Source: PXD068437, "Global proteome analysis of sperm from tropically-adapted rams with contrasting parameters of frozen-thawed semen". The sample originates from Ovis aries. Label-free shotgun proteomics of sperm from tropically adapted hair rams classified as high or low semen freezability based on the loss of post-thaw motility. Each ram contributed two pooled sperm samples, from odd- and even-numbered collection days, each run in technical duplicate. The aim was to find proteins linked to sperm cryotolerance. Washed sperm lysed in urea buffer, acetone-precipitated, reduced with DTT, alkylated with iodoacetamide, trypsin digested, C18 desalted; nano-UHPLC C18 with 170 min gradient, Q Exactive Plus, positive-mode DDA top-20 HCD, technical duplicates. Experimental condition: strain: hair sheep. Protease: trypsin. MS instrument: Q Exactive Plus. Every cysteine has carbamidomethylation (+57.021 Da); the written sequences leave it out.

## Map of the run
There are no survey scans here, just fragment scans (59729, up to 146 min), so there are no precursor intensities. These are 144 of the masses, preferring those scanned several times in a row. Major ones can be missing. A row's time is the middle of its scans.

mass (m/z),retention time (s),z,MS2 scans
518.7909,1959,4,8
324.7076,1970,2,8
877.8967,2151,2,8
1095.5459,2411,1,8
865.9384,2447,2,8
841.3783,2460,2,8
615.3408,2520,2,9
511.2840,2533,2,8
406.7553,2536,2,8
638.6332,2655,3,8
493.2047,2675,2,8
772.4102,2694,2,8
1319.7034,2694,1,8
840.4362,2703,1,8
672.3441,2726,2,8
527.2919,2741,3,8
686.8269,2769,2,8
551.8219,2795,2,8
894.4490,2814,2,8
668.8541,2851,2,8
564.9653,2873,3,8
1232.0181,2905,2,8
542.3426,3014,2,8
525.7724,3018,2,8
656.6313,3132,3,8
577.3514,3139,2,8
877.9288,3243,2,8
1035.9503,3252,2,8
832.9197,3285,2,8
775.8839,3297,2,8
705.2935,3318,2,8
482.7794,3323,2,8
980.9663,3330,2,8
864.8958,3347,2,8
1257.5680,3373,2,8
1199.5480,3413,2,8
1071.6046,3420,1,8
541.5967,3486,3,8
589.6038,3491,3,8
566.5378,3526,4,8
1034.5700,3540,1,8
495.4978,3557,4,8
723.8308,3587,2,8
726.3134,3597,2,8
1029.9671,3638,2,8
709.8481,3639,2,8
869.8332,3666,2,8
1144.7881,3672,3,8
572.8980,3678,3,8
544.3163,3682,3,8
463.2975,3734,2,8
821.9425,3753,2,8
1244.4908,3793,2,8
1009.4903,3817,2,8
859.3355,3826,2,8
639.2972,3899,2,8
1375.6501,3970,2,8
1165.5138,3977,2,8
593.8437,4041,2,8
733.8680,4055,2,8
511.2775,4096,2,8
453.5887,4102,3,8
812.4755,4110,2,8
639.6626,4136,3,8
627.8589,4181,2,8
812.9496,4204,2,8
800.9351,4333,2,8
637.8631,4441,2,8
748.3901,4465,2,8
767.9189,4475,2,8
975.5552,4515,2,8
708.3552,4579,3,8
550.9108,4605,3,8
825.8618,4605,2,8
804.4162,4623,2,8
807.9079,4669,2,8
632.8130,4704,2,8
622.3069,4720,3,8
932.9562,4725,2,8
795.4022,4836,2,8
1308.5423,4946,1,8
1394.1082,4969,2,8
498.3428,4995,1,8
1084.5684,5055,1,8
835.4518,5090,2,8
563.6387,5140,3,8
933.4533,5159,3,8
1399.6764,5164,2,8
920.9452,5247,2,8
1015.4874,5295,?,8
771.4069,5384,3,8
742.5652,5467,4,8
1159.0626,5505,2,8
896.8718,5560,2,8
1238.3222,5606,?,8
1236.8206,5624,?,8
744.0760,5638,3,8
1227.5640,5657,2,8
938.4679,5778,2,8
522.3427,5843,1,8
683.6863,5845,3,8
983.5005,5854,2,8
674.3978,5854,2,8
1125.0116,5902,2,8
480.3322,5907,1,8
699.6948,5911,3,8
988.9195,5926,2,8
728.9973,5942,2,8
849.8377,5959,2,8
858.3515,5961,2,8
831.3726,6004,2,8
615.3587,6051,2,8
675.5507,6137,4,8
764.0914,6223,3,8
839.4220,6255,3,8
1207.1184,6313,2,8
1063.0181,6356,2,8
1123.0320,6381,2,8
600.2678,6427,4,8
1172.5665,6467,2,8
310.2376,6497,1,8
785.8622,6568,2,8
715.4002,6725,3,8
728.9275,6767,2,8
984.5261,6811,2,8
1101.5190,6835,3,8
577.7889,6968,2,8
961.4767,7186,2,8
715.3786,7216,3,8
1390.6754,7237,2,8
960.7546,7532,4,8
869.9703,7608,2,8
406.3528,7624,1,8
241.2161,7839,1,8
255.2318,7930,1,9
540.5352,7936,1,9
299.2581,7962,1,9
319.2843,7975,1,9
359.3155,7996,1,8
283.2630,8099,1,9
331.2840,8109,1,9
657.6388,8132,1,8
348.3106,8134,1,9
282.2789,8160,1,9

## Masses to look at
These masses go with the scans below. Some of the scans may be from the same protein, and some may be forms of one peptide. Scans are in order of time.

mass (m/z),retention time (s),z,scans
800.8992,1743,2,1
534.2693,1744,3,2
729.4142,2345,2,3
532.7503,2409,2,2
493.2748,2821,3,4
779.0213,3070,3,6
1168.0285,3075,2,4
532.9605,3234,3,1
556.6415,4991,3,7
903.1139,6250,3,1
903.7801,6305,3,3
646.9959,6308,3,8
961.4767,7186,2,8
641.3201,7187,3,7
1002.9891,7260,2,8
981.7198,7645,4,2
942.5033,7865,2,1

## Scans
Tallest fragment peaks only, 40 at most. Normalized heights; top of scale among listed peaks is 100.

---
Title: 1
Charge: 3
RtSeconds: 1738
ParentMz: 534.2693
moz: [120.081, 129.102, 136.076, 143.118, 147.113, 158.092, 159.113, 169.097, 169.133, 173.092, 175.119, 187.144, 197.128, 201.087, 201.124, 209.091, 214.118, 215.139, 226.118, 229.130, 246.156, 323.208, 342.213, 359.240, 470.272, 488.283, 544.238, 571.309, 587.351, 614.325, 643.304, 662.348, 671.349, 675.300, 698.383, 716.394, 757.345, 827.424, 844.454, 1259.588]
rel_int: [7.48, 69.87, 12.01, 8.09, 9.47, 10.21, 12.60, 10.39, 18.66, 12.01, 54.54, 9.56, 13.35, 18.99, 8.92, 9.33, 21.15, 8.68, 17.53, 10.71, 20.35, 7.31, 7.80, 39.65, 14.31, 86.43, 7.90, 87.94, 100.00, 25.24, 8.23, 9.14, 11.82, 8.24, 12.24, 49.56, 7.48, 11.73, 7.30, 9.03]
Likeliest peptide: VNKDGENQEVEIAR
Posterior probability: 99%
Protein: cAMP-dependent protein kinase type II-alpha regulatory subunit (JEQ12_008488, A0A6P3YN42)
Explained peaks: {"y1": 175.119, "y2": 246.156, "y3": 359.240, "y4": 488.283, "y5": 587.351, "y6": 716.394, "y7": 844.454, "y11": 1259.588, "b2": 214.118, "b3": 342.213, "b6": 643.304, "b7": 757.345, "y1-NH3": 158.092, "y2-NH3": 229.130, "y4-H2O": 470.272, "y6-H2O": 698.383, "y7-NH3": 827.424}

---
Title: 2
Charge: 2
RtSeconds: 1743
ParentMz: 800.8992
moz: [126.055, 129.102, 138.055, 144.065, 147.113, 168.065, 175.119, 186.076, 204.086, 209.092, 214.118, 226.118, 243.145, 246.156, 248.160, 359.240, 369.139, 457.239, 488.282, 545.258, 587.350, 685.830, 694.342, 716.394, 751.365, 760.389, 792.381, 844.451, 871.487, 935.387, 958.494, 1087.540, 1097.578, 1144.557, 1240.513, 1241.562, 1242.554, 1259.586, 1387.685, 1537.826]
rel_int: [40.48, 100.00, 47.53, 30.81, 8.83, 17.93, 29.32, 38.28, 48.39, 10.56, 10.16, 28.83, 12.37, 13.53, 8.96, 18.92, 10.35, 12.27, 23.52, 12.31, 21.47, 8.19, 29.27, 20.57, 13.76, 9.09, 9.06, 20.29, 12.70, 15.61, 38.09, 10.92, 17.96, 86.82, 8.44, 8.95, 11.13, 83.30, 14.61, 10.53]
Same neutral mass as scan 1, at another charge and at about the same time. The peaks in common include scan 1's y1, y2, y3, y4, y5, y6, y7 and y11.
Likeliest peptide: VNKDGENQEVEIAR
Posterior probability: 99%
Protein: cAMP-dependent protein kinase type II-alpha regulatory subunit (JEQ12_008488, A0A6P3YN42)
Explained peaks: {"y1": 175.119, "y2": 246.156, "y3": 359.240, "y4": 488.282, "y5": 587.350, "y6": 716.394, "y7": 844.451, "y8": 958.494, "y9": 1087.540, "y10": 1144.557, "y11": 1259.586, "y12": 1387.685, "y12 2+": 694.342, "y13 2+": 751.365, "b2": 214.118, "b4": 457.239, "b11": 1242.554, "y12-NH3 2+": 685.830, "precursor-NH3 2+": 792.381, "internal-NK": 243.145}

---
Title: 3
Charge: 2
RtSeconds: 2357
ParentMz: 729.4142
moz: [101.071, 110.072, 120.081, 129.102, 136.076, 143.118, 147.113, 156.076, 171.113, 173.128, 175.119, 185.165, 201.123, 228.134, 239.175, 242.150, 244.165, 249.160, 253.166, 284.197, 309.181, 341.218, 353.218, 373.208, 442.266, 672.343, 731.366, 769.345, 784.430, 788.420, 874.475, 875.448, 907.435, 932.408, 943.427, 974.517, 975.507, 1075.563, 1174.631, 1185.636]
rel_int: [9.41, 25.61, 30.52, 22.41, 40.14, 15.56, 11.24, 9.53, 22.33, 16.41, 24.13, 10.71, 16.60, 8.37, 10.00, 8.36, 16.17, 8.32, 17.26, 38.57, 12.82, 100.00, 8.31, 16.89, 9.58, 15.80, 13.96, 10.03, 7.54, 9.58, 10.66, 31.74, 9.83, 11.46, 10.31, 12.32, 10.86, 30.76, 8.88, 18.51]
Likeliest peptide: no peptide assigned

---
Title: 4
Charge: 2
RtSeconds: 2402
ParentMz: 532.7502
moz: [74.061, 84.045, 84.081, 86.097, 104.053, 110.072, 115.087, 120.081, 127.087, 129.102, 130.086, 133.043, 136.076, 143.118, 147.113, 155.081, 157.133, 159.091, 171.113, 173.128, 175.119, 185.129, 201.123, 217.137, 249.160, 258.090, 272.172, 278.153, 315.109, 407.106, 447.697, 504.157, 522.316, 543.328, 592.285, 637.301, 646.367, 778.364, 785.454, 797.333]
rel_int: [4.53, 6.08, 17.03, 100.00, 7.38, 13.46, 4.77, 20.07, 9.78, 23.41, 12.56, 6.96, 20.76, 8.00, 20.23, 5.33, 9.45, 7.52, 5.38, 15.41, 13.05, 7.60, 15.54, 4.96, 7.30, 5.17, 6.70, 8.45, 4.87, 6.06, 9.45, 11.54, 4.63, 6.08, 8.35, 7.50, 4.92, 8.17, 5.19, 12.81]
Likeliest peptide: LGPCMDIMK
Posterior probability: 99%
Protein: cAMP-dependent protein kinase type II-alpha regulatory subunit (JEQ12_008488, A0A6P3YN42)
Explained peaks: {"y1": 147.113, "y2": 278.153, "y5": 637.301, "y6": 797.333, "y7 2+": 447.697, "b2": 171.113, "y1-H2O": 129.102, "y1-NH3": 130.086, "a2": 143.118, "internal-GP-CO": 127.087, "internal-GP": 155.081, "internal-PC": 258.090, "internal-GPC": 315.109, "internal-CMD": 407.106, "internal-PCMD": 504.157, "K-NH3 immonium": 84.081, "L/I immonium": 86.097, "M immonium": 104.053, "C(cam) immonium": 133.043}

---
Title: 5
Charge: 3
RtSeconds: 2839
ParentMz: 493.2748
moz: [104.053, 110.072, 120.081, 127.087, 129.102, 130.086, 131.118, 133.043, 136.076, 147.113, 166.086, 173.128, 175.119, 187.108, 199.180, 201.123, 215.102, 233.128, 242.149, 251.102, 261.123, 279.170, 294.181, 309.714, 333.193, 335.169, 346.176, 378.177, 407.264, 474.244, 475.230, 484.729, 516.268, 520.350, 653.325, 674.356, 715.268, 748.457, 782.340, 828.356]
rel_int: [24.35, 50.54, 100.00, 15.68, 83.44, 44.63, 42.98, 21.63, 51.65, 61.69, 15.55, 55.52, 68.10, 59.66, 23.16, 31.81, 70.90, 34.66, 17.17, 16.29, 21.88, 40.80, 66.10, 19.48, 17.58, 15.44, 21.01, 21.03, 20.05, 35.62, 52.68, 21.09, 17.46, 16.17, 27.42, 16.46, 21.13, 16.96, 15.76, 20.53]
Likeliest peptide: LQEACKDILLFK
Posterior probability: 99%
Protein: cAMP-dependent protein kinase type II-alpha regulatory subunit (JEQ12_008488, A0A6P3YN42)
Explained peaks: {"y1": 147.113, "y2": 294.181, "y3": 407.264, "y4": 520.350, "y6": 748.457, "b2": 242.149, "y1-H2O": 129.102, "y1-NH3": 130.086, "y11-NH3 2+": 674.356, "b7-NH3": 828.356, "F immonium": 120.081, "C(cam) immonium": 133.043}

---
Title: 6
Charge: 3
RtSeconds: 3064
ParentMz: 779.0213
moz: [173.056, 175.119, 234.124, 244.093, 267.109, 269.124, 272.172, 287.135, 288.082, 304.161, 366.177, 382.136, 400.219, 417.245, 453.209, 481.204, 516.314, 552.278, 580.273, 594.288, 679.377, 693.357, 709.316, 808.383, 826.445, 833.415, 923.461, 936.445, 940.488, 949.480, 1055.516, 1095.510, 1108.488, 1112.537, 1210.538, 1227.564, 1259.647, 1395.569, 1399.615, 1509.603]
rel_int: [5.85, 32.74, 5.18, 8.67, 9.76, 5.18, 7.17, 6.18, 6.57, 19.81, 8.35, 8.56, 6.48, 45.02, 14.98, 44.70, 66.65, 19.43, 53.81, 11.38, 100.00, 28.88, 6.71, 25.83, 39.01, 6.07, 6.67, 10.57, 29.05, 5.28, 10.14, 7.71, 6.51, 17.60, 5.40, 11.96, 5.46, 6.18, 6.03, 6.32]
Likeliest peptide: VDEHVIDQGDDGDNFYVIER
Posterior probability: 99%
Protein: cAMP-dependent protein kinase type II-alpha regulatory subunit (JEQ12_008488, A0A6P3YN42)
Explained peaks: {"y1": 175.119, "y2": 304.161, "y3": 417.245, "y4": 516.314, "y5": 679.377, "y6": 826.445, "y7": 940.488, "y8": 1055.516, "y9": 1112.537, "y10": 1227.564, "y12": 1399.615, "b4": 481.204, "b5": 580.273, "b6": 693.357, "b7": 808.383, "b8": 936.445, "b10": 1108.488, "b13": 1395.569, "b14": 1509.603, "y2-NH3": 287.135, "y3-NH3": 400.219, "y7-NH3": 923.461, "y9-NH3": 1095.510, "y10-NH3": 1210.538, "a4": 453.209, "a5": 552.278, "internal-GD": 173.056, "internal-DQ": 244.093, "internal-EH": 267.109, "internal-GDD": 288.082, "internal-EHV": 366.177, "internal-DEH": 382.136}

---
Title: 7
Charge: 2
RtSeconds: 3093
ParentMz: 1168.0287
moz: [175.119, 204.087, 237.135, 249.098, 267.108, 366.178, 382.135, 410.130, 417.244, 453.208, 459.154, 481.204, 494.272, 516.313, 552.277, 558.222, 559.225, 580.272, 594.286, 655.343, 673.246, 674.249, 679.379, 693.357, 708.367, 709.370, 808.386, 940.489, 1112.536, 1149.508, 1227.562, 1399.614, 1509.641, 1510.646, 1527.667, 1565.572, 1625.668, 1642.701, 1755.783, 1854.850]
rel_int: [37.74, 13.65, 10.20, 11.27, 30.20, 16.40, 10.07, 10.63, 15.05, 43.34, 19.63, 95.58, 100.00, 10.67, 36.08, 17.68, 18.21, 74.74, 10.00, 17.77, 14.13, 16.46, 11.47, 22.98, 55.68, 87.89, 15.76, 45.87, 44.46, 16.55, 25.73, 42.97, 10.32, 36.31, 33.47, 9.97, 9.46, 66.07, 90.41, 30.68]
The same neutral mass as scan 6, in a different charge state and at about the same time. The peaks in common include scan 6's y1, y3, y4, y5, y7, y9, y10 and y12.
Likeliest peptide: VDEHVIDQGDDGDNFYVIER
Posterior probability: 99%
Protein: cAMP-dependent protein kinase type II-alpha regulatory subunit (JEQ12_008488, A0A6P3YN42)
Explained peaks: {"y1": 175.119, "y3": 417.244, "y4": 516.313, "y5": 679.379, "y7": 940.489, "y9": 1112.536, "y10": 1227.562, "y12": 1399.614, "y13": 1527.667, "y14": 1642.701, "y15": 1755.783, "y16": 1854.850, "b4": 481.204, "b5": 580.272, "b6": 693.357, "b7": 808.386, "y13-NH3": 1510.646, "y14-NH3": 1625.668, "a4": 453.208, "a5": 552.277, "internal-HV": 237.135, "internal-EH-H2O": 249.098, "internal-EH": 267.108, "internal-EHV": 366.178, "internal-DEH": 382.135}

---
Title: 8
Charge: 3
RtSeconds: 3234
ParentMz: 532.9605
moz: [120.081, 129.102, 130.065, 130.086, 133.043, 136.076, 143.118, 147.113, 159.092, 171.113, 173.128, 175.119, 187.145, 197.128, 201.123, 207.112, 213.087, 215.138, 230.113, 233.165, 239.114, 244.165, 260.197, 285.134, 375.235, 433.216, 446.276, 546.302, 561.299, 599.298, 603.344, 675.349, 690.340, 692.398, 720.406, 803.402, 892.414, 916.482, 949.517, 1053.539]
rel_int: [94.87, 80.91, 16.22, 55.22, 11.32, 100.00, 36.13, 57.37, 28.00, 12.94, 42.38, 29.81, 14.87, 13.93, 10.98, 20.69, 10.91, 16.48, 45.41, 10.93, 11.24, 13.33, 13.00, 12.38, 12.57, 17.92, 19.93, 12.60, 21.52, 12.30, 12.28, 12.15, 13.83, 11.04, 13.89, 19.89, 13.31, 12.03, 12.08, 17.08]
Likeliest peptide: [-17.0265]-QIAHLEQLHHFLK
Posterior probability: 99%
Protein: Uncharacterized protein (ODAD1, A0AC11BTH0)
Explained peaks: {"y1": 147.113, "y2": 260.197, "b4": 433.216, "b5": 546.302, "b6": 675.349, "b7": 803.402, "b8": 916.482, "b9": 1053.539, "y1-H2O": 129.102, "y1-NH3": 130.086, "b2-H2O": 207.112, "a2": 197.128, "F immonium": 120.081}

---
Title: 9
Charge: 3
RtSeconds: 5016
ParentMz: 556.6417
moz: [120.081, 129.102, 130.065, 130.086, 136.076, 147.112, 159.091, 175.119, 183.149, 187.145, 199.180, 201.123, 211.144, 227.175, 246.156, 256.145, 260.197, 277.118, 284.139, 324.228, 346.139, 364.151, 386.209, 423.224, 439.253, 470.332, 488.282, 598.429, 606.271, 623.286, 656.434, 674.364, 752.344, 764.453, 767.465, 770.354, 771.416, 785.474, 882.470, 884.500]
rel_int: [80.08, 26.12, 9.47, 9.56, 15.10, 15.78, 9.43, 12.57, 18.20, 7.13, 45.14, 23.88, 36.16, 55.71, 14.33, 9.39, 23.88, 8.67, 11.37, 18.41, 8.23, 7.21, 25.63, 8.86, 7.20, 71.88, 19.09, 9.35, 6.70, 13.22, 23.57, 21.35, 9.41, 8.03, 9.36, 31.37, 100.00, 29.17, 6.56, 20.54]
Likeliest peptide: KMFESFIESVPLLK
Posterior probability: 99%
Protein: cAMP-dependent protein kinase type II-alpha regulatory subunit (JEQ12_008488, A0A6P3YN42)
Explained peaks: {"y1": 147.112, "y2": 260.197, "y3 2+": 187.145, "y4": 470.332, "y6": 656.434, "y7": 785.474, "b5": 623.286, "b6": 770.354, "y1-H2O": 129.102, "y1-NH3": 130.086, "y7-H2O": 767.465, "b6-H2O": 752.344, "internal-PLL": 324.228, "internal-FES-H2O": 346.139, "internal-FES": 364.151, "F immonium": 120.081}
Probably mixed in: LLLPWLEAR/2 at m/z 555.84, with y1 175.119, b2 227.175, y2 246.156, y4 488.282, y5 674.364, y6 771.416, y7 884.500

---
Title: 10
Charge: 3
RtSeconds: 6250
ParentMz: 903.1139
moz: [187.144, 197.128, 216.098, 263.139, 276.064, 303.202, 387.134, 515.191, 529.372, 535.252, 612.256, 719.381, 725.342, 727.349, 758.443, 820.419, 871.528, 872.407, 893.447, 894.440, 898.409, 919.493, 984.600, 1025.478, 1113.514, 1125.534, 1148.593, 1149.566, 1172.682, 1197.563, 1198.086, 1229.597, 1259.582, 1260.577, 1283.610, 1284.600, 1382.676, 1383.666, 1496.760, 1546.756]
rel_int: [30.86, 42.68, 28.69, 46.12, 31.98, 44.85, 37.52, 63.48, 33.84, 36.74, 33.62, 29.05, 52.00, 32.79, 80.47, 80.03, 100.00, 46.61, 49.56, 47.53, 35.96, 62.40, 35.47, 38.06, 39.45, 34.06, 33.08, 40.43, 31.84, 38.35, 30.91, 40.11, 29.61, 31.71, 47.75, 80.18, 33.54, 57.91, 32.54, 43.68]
Likeliest peptide: TNMQHLFTSAQCDSTLINDLLGVK with an M+1 precursor
Posterior probability: 90%
Protein: Uncharacterized protein (ODAD1, A0AC11BTH0)
Explained peaks: {"y3": 303.202, "y5": 529.372, "y7": 758.443, "y8": 871.528, "y9": 984.600, "y11": 1172.682, "b2": 216.098, "b5": 612.256, "b6": 725.342, "b7": 872.407, "b11": 1259.582, "b10-H2O": 1113.514, "b11 isotope": 1260.577}

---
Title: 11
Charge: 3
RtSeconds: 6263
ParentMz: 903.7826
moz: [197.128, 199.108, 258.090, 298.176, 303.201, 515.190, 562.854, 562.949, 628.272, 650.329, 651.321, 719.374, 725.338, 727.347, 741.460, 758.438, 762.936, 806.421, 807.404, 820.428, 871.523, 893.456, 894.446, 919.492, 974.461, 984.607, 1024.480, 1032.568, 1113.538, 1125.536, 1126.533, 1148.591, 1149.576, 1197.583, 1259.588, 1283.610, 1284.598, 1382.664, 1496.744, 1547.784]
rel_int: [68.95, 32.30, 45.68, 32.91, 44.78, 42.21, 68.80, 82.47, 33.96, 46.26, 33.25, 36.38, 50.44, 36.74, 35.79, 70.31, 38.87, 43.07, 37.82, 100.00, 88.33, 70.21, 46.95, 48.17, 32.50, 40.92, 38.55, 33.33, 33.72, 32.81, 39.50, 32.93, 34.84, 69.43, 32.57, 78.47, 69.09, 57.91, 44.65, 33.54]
Likeliest peptide: TNMQHLFTSAQCDSTLINDLLGVK with an M+3 precursor
Posterior probability: 90%
Protein: Uncharacterized protein (ODAD1, A0AC11BTH0)
Explained peaks: {"y3": 303.201, "y7": 758.438, "y8": 871.523, "y9": 984.607, "b6": 725.338, "b11": 1259.588}
Probably mixed in: LTTPTYGDLNHLVSATMSGVTTCLR/3 at m/z 903.45, with y5 650.329, y7 806.421, y10 1125.536, y12 1283.610

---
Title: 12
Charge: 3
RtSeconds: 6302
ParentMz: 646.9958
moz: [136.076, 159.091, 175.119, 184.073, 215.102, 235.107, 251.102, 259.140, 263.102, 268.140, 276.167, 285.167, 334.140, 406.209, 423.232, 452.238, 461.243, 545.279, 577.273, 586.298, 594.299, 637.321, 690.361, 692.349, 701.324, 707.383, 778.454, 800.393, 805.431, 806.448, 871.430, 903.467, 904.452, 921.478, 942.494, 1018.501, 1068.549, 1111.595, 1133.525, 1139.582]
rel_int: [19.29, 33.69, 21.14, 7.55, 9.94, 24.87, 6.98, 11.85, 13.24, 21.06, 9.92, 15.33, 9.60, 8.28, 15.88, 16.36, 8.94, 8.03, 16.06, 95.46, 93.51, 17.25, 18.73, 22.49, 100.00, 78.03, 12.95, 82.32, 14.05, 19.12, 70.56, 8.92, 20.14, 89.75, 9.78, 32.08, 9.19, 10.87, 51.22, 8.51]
Likeliest peptide: QRPPDLVDFAVDYFTR
Posterior probability: 99%
Protein: cAMP-dependent protein kinase type II-alpha regulatory subunit (JEQ12_008488, A0A6P3YN42)
Explained peaks: {"y1": 175.119, "y2": 276.167, "y3": 423.232, "y4": 586.298, "y5": 701.324, "y6": 800.393, "y7": 871.430, "y8": 1018.501, "y9": 1133.525, "b2": 285.167, "b5": 594.299, "b6": 707.383, "b7": 806.448, "b8": 921.478, "b8 2+": 461.243, "b9": 1068.549, "b10": 1139.582, "y2-NH3": 259.140, "y3-NH3": 406.209, "b2-NH3": 268.140, "b5-NH3": 577.273, "b6-NH3": 690.361, "b8-H2O": 903.467, "b8-NH3": 904.452, "b8-H2O 2+": 452.238, "a7": 778.454, "a10": 1111.595, "internal-VD": 215.102, "internal-DF-CO": 235.107, "internal-DF": 263.102, "internal-DFA": 334.140, "internal-PPDLVD": 637.321, "Y immonium": 136.076}

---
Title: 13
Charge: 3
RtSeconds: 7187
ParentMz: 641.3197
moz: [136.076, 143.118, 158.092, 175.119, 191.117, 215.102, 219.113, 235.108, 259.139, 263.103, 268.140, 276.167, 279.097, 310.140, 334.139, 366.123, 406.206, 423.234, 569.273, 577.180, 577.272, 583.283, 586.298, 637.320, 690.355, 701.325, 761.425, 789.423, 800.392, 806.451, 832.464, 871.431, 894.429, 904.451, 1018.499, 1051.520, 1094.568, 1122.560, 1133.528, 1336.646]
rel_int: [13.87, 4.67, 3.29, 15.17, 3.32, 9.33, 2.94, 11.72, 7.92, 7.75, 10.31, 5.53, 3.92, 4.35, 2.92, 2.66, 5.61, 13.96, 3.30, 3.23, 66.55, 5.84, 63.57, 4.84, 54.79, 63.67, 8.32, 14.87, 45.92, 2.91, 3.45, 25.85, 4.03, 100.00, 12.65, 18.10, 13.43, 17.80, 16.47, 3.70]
Relative to scan 12, this peptide measures about 17.03 Da lighter. The peaks in common include that scan's y2, y3, y4, y5, y6, y7, y8 and y9. Shifted by that mass: that scan's b2 to 268.140, b5 to 577.272, b6 to 690.355, b7 to 789.423, b8 to 904.451.
Likeliest peptide: [-17.0265]-QRPPDLVDFAVDYFTR
Posterior probability: 99%
Protein: cAMP-dependent protein kinase type II-alpha regulatory subunit (JEQ12_008488, A0A6P3YN42)
Explained peaks: {"y1": 175.119, "y2": 276.167, "y3": 423.234, "y4": 586.298, "y5": 701.325, "y6": 800.392, "y7": 871.431, "y8": 1018.499, "y9": 1133.528, "b2": 268.140, "b5": 577.272, "b6": 690.355, "b7": 789.423, "b8": 904.451, "b9": 1051.520, "b10": 1122.560, "b12": 1336.646, "y1-NH3": 158.092, "y2-NH3": 259.139, "y3-NH3": 406.206, "y4-NH3": 569.273, "a7": 761.425, "a10": 1094.568, "internal-FA-CO": 191.117, "internal-VD": 215.102, "internal-FA": 219.113, "internal-DF-CO": 235.108, "internal-DF": 263.103, "internal-DY": 279.097, "internal-PPD": 310.140, "internal-DFA": 334.139, "internal-PPDLVD": 637.320, "Y immonium": 136.076}

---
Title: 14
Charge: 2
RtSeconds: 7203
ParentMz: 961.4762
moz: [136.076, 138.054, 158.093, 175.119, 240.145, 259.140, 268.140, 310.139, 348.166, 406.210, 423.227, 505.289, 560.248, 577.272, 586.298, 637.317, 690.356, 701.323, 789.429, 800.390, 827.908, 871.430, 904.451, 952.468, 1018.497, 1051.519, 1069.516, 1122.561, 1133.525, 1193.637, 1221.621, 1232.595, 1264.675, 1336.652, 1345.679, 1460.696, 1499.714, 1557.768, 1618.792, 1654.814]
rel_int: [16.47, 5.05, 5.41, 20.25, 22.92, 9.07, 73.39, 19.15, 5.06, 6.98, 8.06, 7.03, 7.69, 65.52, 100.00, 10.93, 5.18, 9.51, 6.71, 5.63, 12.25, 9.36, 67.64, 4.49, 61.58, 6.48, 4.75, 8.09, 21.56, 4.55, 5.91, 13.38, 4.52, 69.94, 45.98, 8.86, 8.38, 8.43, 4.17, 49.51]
Same neutral mass as scan 13, in a different charge state and at about the same time. Shared peaks include that scan's b12, y1, y4, y5, y6, y7, y8 and y9.
Likeliest peptide: [-17.0265]-QRPPDLVDFAVDYFTR
Posterior probability: 99%
Protein: cAMP-dependent protein kinase type II-alpha regulatory subunit (JEQ12_008488, A0A6P3YN42)
Explained peaks: {"y1": 175.119, "y4": 586.298, "y5": 701.323, "y6": 800.390, "y7": 871.430, "y8": 1018.497, "y9": 1133.525, "y10": 1232.595, "y11": 1345.679, "y12": 1460.696, "y13": 1557.768, "y14": 1654.814, "y14 2+": 827.908, "b2": 268.140, "b5": 577.272, "b6": 690.356, "b7": 789.429, "b8": 904.451, "b9": 1051.519, "b10": 1122.561, "b11": 1221.621, "b12": 1336.652, "b13": 1499.714, "y1-NH3": 158.093, "y2-NH3": 259.140, "y3-NH3": 406.210, "b3-NH3": 348.166, "b5-NH3": 560.248, "a2": 240.145, "a11": 1193.637, "precursor-H2O 2+": 952.468, "internal-PPD": 310.139, "internal-PPDLVD": 637.317, "Y immonium": 136.076}

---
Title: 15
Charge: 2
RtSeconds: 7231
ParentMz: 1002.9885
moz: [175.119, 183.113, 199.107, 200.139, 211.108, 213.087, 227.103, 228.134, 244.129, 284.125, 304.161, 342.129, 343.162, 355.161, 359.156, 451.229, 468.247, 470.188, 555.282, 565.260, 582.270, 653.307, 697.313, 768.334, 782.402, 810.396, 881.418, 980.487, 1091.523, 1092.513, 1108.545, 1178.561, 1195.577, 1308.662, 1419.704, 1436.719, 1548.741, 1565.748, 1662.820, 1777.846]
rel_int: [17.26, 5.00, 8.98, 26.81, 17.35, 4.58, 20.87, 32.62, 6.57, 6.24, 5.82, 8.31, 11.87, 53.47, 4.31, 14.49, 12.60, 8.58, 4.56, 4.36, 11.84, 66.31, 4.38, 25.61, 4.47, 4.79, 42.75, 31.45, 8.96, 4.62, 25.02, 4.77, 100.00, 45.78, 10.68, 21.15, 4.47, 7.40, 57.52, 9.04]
Likeliest peptide: NLDPEQLSQVLDAMFER
Posterior probability: 99%
Protein: cAMP-dependent protein kinase type II-alpha regulatory subunit (JEQ12_008488, A0A6P3YN42)
Explained peaks: {"y1": 175.119, "y2": 304.161, "y3": 451.229, "y4": 582.270, "y5": 653.307, "y6": 768.334, "y7": 881.418, "y8": 980.487, "y9": 1108.545, "y10": 1195.577, "y11": 1308.662, "y12": 1436.719, "y13": 1565.748, "y14": 1662.820, "y15": 1777.846, "b2": 228.134, "b3": 343.162, "b6": 697.313, "b7": 810.396, "y9-NH3": 1091.523, "y12-NH3": 1419.704, "y13-NH3": 1548.741, "b2-NH3": 211.108, "a2": 200.139, "a7": 782.402, "internal-PE-CO": 199.107, "internal-DP": 213.087, "internal-PE": 227.103, "internal-DPE": 342.129, "internal-PEQ": 355.161, "internal-PEQL": 468.247, "internal-DPEQ": 470.188}

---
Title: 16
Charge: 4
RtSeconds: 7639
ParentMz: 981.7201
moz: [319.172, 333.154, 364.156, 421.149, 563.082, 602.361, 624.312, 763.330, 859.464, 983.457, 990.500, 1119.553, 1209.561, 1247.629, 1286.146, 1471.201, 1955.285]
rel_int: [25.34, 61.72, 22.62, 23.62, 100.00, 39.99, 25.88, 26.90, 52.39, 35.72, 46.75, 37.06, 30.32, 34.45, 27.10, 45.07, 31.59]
Likeliest peptide: NFAEFNFINEQNSELEHLQEEIKEMQEALVSGR with an M+1 precursor
Posterior probability: 85%
Protein: Uncharacterized protein (ODAD1, A0AC11BTH0)
Explained peaks: {"y3": 319.172, "y6": 602.361, "y8": 859.464, "y9": 990.500, "y10": 1119.553, "y11": 1247.629, "y11 2+": 624.312, "b3": 333.154, "b8": 983.457}

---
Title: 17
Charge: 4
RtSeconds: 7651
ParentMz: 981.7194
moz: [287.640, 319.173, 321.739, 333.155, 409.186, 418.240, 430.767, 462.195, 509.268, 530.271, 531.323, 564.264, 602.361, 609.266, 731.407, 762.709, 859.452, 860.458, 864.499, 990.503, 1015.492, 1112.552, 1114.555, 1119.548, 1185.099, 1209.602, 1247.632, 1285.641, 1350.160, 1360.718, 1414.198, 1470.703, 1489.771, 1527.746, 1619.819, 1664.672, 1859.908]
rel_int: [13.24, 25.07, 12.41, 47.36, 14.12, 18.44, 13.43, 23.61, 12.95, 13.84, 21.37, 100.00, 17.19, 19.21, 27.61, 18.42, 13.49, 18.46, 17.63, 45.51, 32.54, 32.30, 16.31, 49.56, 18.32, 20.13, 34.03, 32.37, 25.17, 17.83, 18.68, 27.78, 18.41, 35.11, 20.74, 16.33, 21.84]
Likeliest peptide: NFAEFNFINEQNSELEHLQEEIKEMQEALVSGR with an M+1 precursor
Posterior probability: 85%
Protein: Uncharacterized protein (ODAD1, A0AC11BTH0)
Explained peaks: {"y3": 319.173, "y4": 418.240, "y5": 531.323, "y6": 602.361, "y7": 731.407, "y8": 859.452, "y9": 990.503, "y10": 1119.548, "y11": 1247.632, "y12": 1360.718, "y13": 1489.771, "y25 2+": 1470.703, "b3": 333.155, "b4": 462.195, "b5": 609.266, "internal-FNF": 409.186, "y8 isotope": 860.458}

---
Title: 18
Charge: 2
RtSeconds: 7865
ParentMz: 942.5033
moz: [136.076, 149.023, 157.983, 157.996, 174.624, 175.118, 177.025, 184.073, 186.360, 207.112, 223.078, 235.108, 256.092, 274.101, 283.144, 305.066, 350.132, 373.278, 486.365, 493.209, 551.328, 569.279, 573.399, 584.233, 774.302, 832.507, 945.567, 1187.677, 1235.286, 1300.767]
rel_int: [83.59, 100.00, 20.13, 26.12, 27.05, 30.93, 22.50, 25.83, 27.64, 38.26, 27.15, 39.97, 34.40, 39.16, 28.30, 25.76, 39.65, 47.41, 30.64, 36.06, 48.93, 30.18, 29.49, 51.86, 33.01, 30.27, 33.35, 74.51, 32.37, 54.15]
Likeliest peptide: ADSFYIIESGEVSILIK
Posterior probability: 90%
Protein: cAMP-dependent protein kinase type II-alpha regulatory subunit (JEQ12_008488, A0A6P3YN42)
Explained peaks: {"y3": 373.278, "y4": 486.365, "y5": 573.399, "y9": 945.567, "y11": 1187.677, "y12": 1300.767, "b3": 274.101, "b5": 584.233, "b3-H2O": 256.092, "internal-SF-CO": 207.112, "internal-SF": 235.108, "internal-DSF": 350.132, "Y immonium": 136.076}

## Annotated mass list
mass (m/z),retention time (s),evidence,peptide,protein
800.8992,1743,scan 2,VNKDGENQEVEIAR,cAMP-dependent protein kinase type II-alpha regulatory subunit (A0A6P3YN42)
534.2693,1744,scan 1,VNKDGENQEVEIAR,cAMP-dependent protein kinase type II-alpha regulatory subunit (A0A6P3YN42)
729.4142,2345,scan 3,unlabelled,-
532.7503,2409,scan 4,LGPCMDIMK,cAMP-dependent protein kinase type II-alpha regulatory subunit (A0A6P3YN42)
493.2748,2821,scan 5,LQEACKDILLFK,cAMP-dependent protein kinase type II-alpha regulatory subunit (A0A6P3YN42)
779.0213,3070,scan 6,VDEHVIDQGDDGDNFYVIER,cAMP-dependent protein kinase type II-alpha regulatory subunit (A0A6P3YN42)
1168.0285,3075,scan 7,VDEHVIDQGDDGDNFYVIER,cAMP-dependent protein kinase type II-alpha regulatory subunit (A0A6P3YN42)
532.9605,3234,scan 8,[-17.0265]-QIAHLEQLHHFLK,ODAD1
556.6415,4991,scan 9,KMFESFIESVPLLK,cAMP-dependent protein kinase type II-alpha regulatory subunit (A0A6P3YN42)
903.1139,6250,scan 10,TNMQHLFTSAQCDSTLINDLLGVK with an M+1 precursor,ODAD1
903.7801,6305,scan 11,TNMQHLFTSAQCDSTLINDLLGVK with an M+3 precursor,ODAD1
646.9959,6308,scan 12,QRPPDLVDFAVDYFTR,cAMP-dependent protein kinase type II-alpha regulatory subunit (A0A6P3YN42)
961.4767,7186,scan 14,[-17.0265]-QRPPDLVDFAVDYFTR,cAMP-dependent protein kinase type II-alpha regulatory subunit (A0A6P3YN42)
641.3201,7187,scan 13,[-17.0265]-QRPPDLVDFAVDYFTR,cAMP-dependent protein kinase type II-alpha regulatory subunit (A0A6P3YN42)
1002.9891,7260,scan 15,NLDPEQLSQVLDAMFER,cAMP-dependent protein kinase type II-alpha regulatory subunit (A0A6P3YN42)
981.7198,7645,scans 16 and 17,NFAEFNFINEQNSELEHLQEEIKEMQEALVSGR with an M+1 precursor,ODAD1
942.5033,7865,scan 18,ADSFYIIESGEVSILIK,cAMP-dependent protein kinase type II-alpha regulatory subunit (A0A6P3YN42)

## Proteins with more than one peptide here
- Scans 1, 2, 4, 5, 6, 7, 9, 12, 13, 14, 15 and 18: 8 peptides of cAMP-dependent protein kinase type II-alpha regulatory subunit (JEQ12_008488, A0A6P3YN42). These scans cover residues 24-39, 127-155, 159-178, 247-260, 292-308, 313-326 and 368-376 of its 401 residues.
- Scans 8, 10, 11, 16 and 17: 3 peptides of Uncharacterized protein (ODAD1, A0AC11BTH0). These scans cover residues 253-265, 334-366 and 413-436 of its 693 residues.